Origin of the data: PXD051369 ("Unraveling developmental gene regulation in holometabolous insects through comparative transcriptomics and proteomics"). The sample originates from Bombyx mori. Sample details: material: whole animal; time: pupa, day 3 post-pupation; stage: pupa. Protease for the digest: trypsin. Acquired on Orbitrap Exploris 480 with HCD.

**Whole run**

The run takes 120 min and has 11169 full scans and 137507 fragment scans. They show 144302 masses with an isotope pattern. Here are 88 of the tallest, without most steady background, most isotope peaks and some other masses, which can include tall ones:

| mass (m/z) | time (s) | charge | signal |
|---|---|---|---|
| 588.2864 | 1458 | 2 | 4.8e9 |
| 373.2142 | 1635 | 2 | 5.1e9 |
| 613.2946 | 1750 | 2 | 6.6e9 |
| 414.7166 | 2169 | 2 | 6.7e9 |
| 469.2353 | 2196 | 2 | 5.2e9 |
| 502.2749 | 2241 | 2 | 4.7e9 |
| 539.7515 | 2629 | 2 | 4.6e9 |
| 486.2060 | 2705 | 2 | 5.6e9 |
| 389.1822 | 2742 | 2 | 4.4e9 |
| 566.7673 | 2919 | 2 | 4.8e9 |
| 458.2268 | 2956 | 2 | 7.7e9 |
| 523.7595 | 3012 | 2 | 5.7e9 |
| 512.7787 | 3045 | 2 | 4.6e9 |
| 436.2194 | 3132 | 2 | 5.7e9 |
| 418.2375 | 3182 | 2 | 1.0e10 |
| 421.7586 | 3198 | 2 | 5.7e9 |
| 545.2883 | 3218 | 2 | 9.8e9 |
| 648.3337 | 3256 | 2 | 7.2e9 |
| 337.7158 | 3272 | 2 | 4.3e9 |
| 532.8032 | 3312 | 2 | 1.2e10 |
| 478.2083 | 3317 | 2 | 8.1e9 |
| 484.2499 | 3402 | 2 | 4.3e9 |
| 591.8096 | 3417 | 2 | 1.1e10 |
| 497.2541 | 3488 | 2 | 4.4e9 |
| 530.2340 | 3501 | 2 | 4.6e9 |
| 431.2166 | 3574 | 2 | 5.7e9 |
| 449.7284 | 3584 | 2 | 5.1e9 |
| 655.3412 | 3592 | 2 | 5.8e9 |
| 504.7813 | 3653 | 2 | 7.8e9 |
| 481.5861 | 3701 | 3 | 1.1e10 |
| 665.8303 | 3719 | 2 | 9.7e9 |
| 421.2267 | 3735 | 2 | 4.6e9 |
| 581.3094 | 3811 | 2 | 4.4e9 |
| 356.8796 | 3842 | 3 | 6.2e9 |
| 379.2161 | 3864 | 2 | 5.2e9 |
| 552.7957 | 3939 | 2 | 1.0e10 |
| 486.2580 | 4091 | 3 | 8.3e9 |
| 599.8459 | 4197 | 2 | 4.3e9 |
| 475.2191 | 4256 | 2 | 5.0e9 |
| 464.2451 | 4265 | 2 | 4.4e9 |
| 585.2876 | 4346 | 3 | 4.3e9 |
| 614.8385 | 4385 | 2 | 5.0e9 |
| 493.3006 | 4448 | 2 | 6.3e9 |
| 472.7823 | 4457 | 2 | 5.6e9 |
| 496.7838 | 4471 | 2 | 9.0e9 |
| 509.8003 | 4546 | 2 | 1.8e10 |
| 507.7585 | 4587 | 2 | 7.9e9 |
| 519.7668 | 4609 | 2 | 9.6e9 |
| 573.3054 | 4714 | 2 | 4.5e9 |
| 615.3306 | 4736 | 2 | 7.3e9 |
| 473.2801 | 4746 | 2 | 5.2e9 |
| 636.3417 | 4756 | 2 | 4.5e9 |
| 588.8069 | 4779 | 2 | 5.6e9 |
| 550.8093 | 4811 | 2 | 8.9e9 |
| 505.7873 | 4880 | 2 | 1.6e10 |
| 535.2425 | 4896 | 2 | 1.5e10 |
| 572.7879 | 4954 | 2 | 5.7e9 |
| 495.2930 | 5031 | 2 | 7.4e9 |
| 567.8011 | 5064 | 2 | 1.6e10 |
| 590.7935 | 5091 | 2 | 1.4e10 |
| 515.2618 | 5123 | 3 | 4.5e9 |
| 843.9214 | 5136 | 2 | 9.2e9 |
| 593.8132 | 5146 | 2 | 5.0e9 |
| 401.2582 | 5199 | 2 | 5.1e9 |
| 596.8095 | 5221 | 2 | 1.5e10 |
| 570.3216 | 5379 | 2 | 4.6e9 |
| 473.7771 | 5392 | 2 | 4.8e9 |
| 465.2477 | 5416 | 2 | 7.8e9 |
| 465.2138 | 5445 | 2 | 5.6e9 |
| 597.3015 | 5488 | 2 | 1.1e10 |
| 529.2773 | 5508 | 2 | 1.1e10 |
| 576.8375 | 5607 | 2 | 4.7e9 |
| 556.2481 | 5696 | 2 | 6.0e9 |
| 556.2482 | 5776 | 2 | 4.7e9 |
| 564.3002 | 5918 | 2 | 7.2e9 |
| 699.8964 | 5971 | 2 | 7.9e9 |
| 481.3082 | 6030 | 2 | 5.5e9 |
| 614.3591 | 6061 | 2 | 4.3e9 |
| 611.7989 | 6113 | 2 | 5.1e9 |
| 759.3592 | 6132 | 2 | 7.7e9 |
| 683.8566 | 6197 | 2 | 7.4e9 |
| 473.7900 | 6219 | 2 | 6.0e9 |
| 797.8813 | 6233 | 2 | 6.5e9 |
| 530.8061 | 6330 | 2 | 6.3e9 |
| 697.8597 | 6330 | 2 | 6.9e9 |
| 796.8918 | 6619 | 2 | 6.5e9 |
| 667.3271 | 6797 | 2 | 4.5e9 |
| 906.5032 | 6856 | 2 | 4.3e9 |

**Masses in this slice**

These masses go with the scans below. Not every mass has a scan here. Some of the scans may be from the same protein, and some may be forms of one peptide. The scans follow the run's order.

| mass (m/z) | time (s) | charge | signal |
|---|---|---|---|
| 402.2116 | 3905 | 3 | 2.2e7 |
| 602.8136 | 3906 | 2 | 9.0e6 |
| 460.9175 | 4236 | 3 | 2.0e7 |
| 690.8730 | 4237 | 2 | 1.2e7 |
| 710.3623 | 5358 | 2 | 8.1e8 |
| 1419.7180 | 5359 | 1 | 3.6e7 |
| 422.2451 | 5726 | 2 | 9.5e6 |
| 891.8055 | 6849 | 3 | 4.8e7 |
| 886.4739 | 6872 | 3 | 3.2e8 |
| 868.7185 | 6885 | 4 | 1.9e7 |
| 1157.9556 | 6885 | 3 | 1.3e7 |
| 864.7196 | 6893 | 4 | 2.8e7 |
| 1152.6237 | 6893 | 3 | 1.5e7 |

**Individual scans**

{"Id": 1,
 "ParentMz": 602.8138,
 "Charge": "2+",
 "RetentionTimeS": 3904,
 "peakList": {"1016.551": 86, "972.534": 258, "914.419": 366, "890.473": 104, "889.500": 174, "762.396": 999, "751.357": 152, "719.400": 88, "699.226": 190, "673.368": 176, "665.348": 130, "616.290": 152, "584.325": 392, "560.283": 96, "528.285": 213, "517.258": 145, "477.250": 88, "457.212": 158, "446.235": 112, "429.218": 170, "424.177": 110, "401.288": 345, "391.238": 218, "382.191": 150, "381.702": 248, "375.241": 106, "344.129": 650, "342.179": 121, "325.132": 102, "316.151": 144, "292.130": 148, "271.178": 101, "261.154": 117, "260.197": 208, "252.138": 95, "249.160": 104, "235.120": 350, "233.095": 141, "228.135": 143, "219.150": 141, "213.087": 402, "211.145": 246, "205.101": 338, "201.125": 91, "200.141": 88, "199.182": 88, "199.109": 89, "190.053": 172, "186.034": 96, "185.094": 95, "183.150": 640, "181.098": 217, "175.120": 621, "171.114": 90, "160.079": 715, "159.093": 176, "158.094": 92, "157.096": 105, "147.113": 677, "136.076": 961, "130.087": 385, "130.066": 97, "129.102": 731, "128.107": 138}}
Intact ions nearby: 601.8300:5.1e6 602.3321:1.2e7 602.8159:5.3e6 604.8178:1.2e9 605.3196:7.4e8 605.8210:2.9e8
Interpreted peaks: 129.10 y1-H2O, 130.09 y1-NH3, 136.08 Y immonium, 147.11 y1, 200.14 y2-H2O, 201.13 y2-NH3, 205.10 a2, 233.10 b2, 381.70 y6++, 382.19 int. PHF, 528.29 y4, 616.29 int. PHFYA, 665.35 y5, 762.40 y6, 972.53 y8
Call: MTPLPHFYAK
Chance of being right: 0.99

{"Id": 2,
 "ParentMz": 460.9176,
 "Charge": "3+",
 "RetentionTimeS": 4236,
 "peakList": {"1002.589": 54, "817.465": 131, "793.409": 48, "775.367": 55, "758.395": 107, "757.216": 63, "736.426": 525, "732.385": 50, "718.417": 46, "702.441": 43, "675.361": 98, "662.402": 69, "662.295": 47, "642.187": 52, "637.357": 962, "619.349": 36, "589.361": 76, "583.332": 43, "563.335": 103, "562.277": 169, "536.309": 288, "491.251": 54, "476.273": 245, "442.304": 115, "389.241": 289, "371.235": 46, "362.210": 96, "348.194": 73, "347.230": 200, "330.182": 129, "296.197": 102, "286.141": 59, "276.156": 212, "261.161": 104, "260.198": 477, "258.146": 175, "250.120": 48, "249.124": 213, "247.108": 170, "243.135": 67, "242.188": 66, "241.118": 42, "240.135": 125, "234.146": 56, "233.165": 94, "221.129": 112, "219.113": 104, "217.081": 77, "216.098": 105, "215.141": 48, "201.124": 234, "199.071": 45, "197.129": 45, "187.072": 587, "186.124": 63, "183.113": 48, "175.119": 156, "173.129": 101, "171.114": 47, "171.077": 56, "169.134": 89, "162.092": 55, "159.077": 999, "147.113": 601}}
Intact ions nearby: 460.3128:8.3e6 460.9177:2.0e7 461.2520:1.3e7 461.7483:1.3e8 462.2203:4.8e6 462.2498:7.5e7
Interpreted peaks: 147.11 y1, 199.07 b2-NH3, 216.10 b2, 242.19 y2-H2O, 260.20 y2, 371.24 y3-H2O, 389.24 y3, 476.27 y4, 583.33 y10++, 589.36 y5, 702.44 y6, 775.37 b7-NH3, 817.47 y7, 1002.59 y9
Call: TNYGKDLISELK
Chance of being right: 0.99
Probable co-eluting peptide: DAVTFLEK [z=2] - 187.07 b2, 276.16 y2, 286.14 b3, 536.31 y4, 637.36 y5, 736.43 y6

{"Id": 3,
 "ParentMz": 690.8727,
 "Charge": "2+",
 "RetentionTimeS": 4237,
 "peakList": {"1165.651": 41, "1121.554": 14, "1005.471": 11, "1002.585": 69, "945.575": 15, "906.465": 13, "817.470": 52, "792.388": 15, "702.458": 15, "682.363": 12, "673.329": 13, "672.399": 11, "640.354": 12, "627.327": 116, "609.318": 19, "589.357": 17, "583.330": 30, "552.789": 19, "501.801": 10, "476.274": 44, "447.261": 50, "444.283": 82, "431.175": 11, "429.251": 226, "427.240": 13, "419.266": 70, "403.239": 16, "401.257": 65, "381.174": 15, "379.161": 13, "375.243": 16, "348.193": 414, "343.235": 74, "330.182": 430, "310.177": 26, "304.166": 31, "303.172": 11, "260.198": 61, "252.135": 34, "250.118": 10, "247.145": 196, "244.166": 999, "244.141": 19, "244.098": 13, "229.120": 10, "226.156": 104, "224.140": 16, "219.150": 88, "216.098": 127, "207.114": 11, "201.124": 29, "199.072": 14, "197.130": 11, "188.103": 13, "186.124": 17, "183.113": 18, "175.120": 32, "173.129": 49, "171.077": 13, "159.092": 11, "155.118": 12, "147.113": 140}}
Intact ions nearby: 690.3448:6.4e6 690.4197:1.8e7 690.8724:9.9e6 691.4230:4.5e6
Same neutral mass as scan 2, at another charge and at about the same time. Shared peaks include that scan's b2, y1, y2, y4, y5, y7, y9 and y10++.
Interpreted peaks: 147.11 y1, 188.10 a2, 199.07 b2-NH3, 216.10 b2, 260.20 y2, 379.16 b3, 476.27 y4, 501.80 y9++, 583.33 y10++, 589.36 y5, 640.35 y11++, 682.36 precursor-NH3++, 792.39 b7, 817.47 y7, 945.58 y8, 1002.59 y9, 1121.55 b10, 1165.65 y10
Call: TNYGKDLISELK
Chance of being right: 0.99

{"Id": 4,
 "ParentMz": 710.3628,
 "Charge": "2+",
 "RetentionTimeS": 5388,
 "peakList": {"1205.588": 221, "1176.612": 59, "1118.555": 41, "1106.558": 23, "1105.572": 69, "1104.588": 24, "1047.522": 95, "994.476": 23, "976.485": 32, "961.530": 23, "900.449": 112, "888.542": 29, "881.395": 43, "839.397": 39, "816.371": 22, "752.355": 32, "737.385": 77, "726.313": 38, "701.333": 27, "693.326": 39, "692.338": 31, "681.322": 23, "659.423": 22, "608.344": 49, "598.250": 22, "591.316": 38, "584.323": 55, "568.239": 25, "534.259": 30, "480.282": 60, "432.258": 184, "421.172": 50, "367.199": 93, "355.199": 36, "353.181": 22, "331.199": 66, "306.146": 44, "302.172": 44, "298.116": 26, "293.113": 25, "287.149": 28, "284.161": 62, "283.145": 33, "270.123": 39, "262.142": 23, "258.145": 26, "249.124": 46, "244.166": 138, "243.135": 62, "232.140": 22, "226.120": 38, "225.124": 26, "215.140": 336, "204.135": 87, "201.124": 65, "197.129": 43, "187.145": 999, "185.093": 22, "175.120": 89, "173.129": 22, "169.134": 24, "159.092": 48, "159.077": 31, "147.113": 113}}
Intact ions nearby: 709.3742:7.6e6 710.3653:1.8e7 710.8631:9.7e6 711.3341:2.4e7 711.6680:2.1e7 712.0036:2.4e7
Interpreted peaks: 147.11 y1, 159.08 int. SA, 173.13 int. IS-CO, 187.15 a2, 197.13 b2-H2O, 201.12 int. IS, 204.14 y2, 215.14 b2, 284.16 b3-H2O, 293.11 int. YE, 302.17 b3, 306.15 int. SAF, 355.20 b4-H2O, 367.20 y3, 421.17 int. YEQ, 480.28 y4, 534.26 int. YEQL, 568.24 int. FYEQ, 591.32 y5-NH3, 608.34 y5, 737.39 y6, 900.45 y7, 1047.52 y8, 1118.56 y9, 1205.59 y10
Call: TISAFYEQLYGK
Chance of being right: 0.99

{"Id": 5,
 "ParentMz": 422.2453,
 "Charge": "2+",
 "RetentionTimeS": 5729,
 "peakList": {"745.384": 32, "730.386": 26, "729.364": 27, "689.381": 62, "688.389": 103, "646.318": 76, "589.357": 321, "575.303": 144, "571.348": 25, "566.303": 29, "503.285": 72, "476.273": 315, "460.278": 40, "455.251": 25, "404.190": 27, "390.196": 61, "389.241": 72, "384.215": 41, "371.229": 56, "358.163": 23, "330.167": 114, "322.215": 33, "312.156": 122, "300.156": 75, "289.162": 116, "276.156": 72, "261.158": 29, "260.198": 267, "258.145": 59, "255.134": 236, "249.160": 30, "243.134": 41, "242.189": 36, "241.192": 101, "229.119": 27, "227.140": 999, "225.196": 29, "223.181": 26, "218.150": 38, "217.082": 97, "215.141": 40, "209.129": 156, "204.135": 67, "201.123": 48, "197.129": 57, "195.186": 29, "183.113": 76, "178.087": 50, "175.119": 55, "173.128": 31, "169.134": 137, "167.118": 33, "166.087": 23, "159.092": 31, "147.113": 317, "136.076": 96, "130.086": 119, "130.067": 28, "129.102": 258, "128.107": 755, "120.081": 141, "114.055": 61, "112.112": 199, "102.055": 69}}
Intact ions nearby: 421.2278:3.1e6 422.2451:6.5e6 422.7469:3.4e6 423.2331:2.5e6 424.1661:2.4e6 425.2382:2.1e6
Against scan 3, this peptide measures about 537.25 Da lighter. Shared peaks include scan 3's y1, y2, y4 and y5. Shifted by that mass: that scan's b7 to 255.13 (b2 here).
Interpreted peaks: 102.06 E immonium, 114.06 a1, 129.10 y1-H2O, 130.09 y1-NH3, 147.11 y1, 173.13 int. IS-CO, 183.11 int. IS-H2O, 201.12 int. IS, 215.14 int. EL-CO, 217.08 int. SE, 227.14 a2, 242.19 y2-H2O, 243.13 int. EL, 255.13 b2, 260.20 y2, 312.16 int. ISE-H2O, 330.17 int. ISE, 371.23 y3-H2O, 389.24 y3, 455.25 b4, 476.27 y4, 571.35 y5-H2O, 589.36 y5
Call: (+26.02)-DLISELK
Chance of being right: 0.85

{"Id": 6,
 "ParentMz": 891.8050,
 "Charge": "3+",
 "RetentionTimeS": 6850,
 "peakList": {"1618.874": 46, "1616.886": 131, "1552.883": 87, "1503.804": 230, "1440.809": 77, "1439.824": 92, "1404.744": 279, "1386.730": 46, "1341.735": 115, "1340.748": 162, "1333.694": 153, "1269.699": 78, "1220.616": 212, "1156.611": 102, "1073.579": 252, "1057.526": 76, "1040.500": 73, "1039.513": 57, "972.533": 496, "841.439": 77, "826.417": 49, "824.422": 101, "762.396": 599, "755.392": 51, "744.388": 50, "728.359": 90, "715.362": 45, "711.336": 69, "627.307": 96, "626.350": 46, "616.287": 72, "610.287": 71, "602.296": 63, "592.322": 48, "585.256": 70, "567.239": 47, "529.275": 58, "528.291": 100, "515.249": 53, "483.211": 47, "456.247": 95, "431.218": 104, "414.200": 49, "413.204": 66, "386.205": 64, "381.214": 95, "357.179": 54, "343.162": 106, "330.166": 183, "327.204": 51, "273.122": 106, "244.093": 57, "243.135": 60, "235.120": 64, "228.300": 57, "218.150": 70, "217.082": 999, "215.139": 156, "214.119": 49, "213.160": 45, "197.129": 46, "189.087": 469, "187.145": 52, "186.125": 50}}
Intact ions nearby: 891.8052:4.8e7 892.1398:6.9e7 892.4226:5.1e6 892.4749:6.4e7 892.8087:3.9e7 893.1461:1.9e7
Interpreted peaks: 186.13 int. NV-CO, 187.15 int. LT-CO, 189.09 a2, 197.13 int. LT-H2O, 213.16 int. VI, 214.12 int. NV, 215.14 int. LT, 217.08 b2, 218.15 y2, 235.12 int. PH, 243.14 int. EL, 244.09 int. EN, 273.12 int. TGN, 327.20 int. NVI, 330.17 b3, 343.16 int. ENV, 357.18 int. NLE, 381.21 y3, 386.21 int. LTGN, 413.20 b4-H2O, 414.20 int. GNLE, 431.22 b4, 456.25 int. LENV, 585.26 b6-NH3, 592.32 int. PLPHF, 602.30 y10-NH3++, 616.29 int. PHFYA, 715.36 b7, 755.39 int. PLPHFY, 762.40 y6, 972.53 y8, 1039.51 b10-H2O, 1040.50 b10-NH3, 1057.53 b10, 1073.58 y9, 1156.61 y10-CH4SO, 1220.62 y10, 1269.70 y11-CH4SO, 1333.69 y11, 1340.75 y12-CH4SO, 1386.73 y12-H2O, 1404.74 y12, 1503.80 y13, 1552.88 y14-CH4SO, 1616.89 y14
Call: SELTGNLENVIVALM(+15.99)TPLPHFYAK
Chance of being right: 0.99

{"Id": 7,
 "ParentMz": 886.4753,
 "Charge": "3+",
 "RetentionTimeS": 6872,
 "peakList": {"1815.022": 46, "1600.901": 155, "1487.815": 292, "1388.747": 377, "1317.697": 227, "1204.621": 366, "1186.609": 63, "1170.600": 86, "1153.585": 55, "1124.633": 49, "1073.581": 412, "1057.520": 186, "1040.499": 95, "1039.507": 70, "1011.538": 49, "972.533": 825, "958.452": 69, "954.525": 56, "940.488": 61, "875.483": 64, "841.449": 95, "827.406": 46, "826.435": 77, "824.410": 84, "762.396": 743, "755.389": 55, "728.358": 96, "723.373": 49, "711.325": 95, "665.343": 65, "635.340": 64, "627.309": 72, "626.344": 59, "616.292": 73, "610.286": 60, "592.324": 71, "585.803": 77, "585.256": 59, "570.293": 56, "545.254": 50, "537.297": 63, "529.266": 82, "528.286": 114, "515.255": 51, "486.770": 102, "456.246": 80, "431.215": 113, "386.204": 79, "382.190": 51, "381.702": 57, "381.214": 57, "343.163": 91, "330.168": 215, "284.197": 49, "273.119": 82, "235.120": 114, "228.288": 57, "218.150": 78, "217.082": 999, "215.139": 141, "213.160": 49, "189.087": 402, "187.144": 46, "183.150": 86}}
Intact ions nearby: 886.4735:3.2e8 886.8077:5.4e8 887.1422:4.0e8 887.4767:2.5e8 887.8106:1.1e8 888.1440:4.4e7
Against scan 6, the neutral mass is about 15.99 Da lighter. The peaks in common include scan 6's b3, b4, b10, y2, y3, y6, y8 and y9. Moved by the same mass: scan 6's y10 to 1204.62, y11 to 1317.70, y12 to 1388.75, y13 to 1487.82, y14 to 1600.90.
Interpreted peaks: 187.14 int. LT-CO, 189.09 a2, 213.16 int. VI, 215.14 int. LT, 217.08 b2, 218.15 y2, 235.12 int. PH, 273.12 int. TGN, 284.20 int. IVA, 330.17 b3, 343.16 int. ENV, 381.21 y3, 381.70 y6++, 382.19 int. PHF, 386.20 int. LTGN, 431.22 b4, 456.25 int. LENV, 486.77 y8++, 528.29 y4, 537.30 y9++, 545.25 int. PHFY, 585.26 b6-NH3, 592.32 int. PLPHF, 616.29 int. PHFYA, 665.34 y5, 755.39 int. PLPHFY, 762.40 y6, 875.48 y7, 958.45 b9, 972.53 y8, 1039.51 b10-H2O, 1040.50 b10-NH3, 1057.52 b10, 1073.58 y9, 1153.59 b11-NH3, 1170.60 b11, 1186.61 y10-H2O, 1204.62 y10, 1317.70 y11, 1388.75 y12, 1487.82 y13, 1600.90 y14
Call: SELTGNLENVIVALMTPLPHFYAK
Chance of being right: 0.99

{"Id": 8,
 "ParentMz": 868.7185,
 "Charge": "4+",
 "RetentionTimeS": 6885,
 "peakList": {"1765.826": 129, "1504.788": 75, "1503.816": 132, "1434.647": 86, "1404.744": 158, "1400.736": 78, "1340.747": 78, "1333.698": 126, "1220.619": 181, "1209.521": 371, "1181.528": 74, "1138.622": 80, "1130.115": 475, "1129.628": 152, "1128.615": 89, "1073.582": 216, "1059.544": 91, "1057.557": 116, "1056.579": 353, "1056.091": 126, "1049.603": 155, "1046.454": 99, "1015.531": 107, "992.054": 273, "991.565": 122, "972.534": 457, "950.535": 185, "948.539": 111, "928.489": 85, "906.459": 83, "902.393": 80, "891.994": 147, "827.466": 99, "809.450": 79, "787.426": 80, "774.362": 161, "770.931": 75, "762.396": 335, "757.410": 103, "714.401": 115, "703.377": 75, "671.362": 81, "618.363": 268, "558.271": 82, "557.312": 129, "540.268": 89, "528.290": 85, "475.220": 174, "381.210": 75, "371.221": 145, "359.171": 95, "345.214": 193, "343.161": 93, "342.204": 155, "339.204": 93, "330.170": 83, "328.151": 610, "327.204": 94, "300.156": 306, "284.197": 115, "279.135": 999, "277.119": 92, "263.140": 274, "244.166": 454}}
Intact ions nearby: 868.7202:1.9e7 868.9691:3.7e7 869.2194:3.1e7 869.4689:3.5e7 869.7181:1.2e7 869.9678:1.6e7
Compared with scan 6, this peptide measures about 798.45 Da heavier. The peaks in common include that scan's y3, y6, y8, y9, y10, y11, y12 and y13. Shifted by that mass: scan 6's b2 to 1015.53 (b9 here), b3 to 1128.62 (b10 here).
Interpreted peaks: 284.20 int. IVA, 327.20 int. NVI, 330.17 int. ISE, 342.20 b3, 343.16 int. ENV, 381.21 y3, 528.29 y4, 540.27 b5-H2O, 558.27 b5, 671.36 b6, 757.41 b14++, 762.40 y6, 928.49 b17++, 972.53 y8, 1015.53 b9, 1073.58 y9, 1128.62 b10, 1220.62 y10, 1333.70 y11, 1340.75 y12-CH4SO, 1400.74 b13, 1404.74 y12, 1503.82 y13
Call: DLISELKSELTGNLENVIVALM(+15.99)TPLPHFYAK
Chance of being right: 0.99

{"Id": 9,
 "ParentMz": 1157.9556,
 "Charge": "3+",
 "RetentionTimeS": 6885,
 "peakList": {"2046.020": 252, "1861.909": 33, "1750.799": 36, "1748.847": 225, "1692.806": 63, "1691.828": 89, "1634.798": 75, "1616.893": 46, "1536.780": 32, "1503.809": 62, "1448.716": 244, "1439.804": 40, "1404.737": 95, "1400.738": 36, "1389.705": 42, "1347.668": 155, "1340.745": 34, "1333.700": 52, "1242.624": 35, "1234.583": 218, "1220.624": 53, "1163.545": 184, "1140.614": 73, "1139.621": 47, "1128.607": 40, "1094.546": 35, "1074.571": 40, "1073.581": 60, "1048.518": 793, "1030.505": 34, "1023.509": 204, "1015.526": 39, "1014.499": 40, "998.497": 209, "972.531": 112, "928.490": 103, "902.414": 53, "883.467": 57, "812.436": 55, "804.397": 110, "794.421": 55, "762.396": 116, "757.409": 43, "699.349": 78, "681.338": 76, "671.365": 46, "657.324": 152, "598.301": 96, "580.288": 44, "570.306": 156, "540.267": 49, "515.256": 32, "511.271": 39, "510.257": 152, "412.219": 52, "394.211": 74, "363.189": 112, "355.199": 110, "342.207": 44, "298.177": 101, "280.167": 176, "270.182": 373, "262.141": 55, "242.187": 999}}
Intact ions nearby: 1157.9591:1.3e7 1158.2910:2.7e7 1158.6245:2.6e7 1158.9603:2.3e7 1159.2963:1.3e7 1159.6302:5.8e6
The same neutral mass as scan 8, in a different charge state and at about the same time. The peaks in common include that scan's b17++, y6, y8, y9, y10, y11, y12 and y13.
Interpreted peaks: 342.21 b3, 540.27 b5-H2O, 671.37 b6, 757.41 b14++, 762.40 y6, 928.49 b17++, 972.53 y8, 998.50 b9-NH3, 1015.53 b9, 1073.58 y9, 1128.61 b10, 1220.62 y10, 1333.70 y11, 1340.75 y12-CH4SO, 1400.74 b13, 1404.74 y12, 1439.80 y13-CH4SO, 1503.81 y13, 1616.89 y14
Call: DLISELKSELTGNLENVIVALM(+15.99)TPLPHFYAK
Chance of being right: 0.90

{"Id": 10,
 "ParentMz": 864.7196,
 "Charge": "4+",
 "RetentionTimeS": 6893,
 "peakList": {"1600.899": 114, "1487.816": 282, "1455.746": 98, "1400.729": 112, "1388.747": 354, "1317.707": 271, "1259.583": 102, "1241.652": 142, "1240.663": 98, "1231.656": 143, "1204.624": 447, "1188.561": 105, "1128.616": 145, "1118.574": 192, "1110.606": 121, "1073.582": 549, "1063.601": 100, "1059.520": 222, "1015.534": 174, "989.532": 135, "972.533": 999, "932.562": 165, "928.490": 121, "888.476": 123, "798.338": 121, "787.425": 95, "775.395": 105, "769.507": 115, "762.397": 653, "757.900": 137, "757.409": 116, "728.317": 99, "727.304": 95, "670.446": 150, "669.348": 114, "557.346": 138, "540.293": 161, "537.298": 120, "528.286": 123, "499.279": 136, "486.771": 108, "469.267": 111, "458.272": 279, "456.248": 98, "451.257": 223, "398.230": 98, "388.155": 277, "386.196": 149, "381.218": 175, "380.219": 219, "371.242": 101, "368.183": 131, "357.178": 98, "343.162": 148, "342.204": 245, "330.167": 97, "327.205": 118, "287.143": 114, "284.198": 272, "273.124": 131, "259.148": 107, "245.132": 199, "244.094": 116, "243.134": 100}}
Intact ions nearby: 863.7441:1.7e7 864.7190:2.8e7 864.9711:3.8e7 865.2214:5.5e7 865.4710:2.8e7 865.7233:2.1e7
Against scan 8, this peptide measures about 16.00 Da lighter. Shared peaks include scan 8's b13, b14++, b17++, y3, y4, y6, y8 and y9. Shifted by that mass: scan 8's y10 to 1204.62, y11 to 1317.71, y12 to 1388.75, y13 to 1487.82.
Interpreted peaks: 243.13 int. EL, 244.09 int. EN, 245.13 int. LM, 284.20 int. IVA, 327.21 int. NVI, 330.17 int. ISE, 342.20 b3, 343.16 int. ENV, 357.18 int. NLE, 381.22 y3, 456.25 int. LENV, 486.77 y8++, 528.29 y4, 537.30 y9++, 757.41 b14++, 762.40 y6, 928.49 b17++, 972.53 y8, 1015.53 b9, 1073.58 y9, 1110.61 b10-H2O, 1128.62 b10, 1204.62 y10, 1317.71 y11, 1388.75 y12, 1400.73 b13, 1487.82 y13, 1600.90 y14
Call: DLISELKSELTGNLENVIVALMTPLPHFYAK
Chance of being right: 0.99

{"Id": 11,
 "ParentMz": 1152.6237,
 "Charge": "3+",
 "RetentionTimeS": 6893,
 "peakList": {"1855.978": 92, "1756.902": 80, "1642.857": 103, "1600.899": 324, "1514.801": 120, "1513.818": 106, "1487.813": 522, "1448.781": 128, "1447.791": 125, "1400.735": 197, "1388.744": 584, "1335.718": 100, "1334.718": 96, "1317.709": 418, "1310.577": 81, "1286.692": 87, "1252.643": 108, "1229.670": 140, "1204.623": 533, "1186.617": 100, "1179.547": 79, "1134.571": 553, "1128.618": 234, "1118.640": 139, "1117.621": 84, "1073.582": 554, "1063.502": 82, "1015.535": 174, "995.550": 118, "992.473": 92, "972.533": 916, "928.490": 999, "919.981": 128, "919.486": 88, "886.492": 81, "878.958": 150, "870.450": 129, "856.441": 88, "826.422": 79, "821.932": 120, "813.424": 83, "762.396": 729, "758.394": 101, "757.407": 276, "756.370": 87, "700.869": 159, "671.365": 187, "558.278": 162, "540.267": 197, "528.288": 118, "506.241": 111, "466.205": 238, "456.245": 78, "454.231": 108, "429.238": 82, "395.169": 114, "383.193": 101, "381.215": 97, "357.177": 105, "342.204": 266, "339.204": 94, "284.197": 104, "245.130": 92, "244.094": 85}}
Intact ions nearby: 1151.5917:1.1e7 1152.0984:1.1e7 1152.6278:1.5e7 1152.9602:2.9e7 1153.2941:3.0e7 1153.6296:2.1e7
The same neutral mass as scan 10, in a different charge state and at about the same time. The peaks in common include that scan's y6, y8, y9, y10, y11, y12, y13 and y14.
Interpreted peaks: 244.09 int. EN, 284.20 int. IVA, 342.20 b3, 357.18 int. NLE, 381.22 y3, 429.24 b4, 456.25 int. LENV, 528.29 y4, 540.27 b5-H2O, 558.28 b5, 671.37 b6, 700.87 b13++, 757.41 b14++, 762.40 y6, 813.42 b15-NH3++, 821.93 b15++, 870.45 b16-NH3++, 878.96 b16++, 886.49 b8, 919.49 b17-H2O++, 919.98 b17-NH3++, 928.49 b17++, 972.53 y8, 1015.54 b9, 1073.58 y9, 1117.62 b21-H2O++, 1128.62 b10, 1186.62 y10-H2O, 1204.62 y10, 1229.67 b11, 1286.69 b12, 1317.71 y11, 1388.74 y12, 1400.74 b13, 1487.81 y13, 1513.82 b14, 1600.90 y14, 1642.86 b15, 1756.90 b16, 1855.98 b17
Call: DLISELKSELTGNLENVIVALMTPLPHFYAK
Chance of being right: 0.99

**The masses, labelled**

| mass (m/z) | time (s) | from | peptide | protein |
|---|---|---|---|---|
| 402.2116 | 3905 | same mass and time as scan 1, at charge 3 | MTPLPHFYAK | Annexin (Q9NL61) |
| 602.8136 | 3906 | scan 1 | MTPLPHFYAK | Annexin (Q9NL61) |
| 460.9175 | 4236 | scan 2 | TNYGKDLISELK | Annexin (Q9NL61) |
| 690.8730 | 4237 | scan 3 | TNYGKDLISELK | Annexin (Q9NL61) |
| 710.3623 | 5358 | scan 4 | TISAFYEQLYGK | Annexin (Q9NL61) |
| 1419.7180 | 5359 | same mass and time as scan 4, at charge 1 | TISAFYEQLYGK | Annexin (Q9NL61) |
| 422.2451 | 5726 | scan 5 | (+26.02)-DLISELK | Annexin (Q9NL61) |
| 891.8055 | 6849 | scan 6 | SELTGNLENVIVALM(+15.99)TPLPHFYAK | Annexin (Q9NL61) |
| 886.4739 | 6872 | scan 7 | SELTGNLENVIVALMTPLPHFYAK | Annexin (Q9NL61) |
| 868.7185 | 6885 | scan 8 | DLISELKSELTGNLENVIVALM(+15.99)TPLPHFYAK | Annexin (Q9NL61) |
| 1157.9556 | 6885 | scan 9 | DLISELKSELTGNLENVIVALM(+15.99)TPLPHFYAK | Annexin (Q9NL61) |
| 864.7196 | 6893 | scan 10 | DLISELKSELTGNLENVIVALMTPLPHFYAK | Annexin (Q9NL61) |
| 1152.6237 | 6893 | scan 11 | DLISELKSELTGNLENVIVALMTPLPHFYAK | Annexin (Q9NL61) |

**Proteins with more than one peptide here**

- Scans 1, 2, 3, 4, 5, 6, 7, 8, 9, 10 and 11: 6 peptides of Annexin (692381, Q9NL61). These scans cover residues 65-100 and 130-141 of its 324 residues.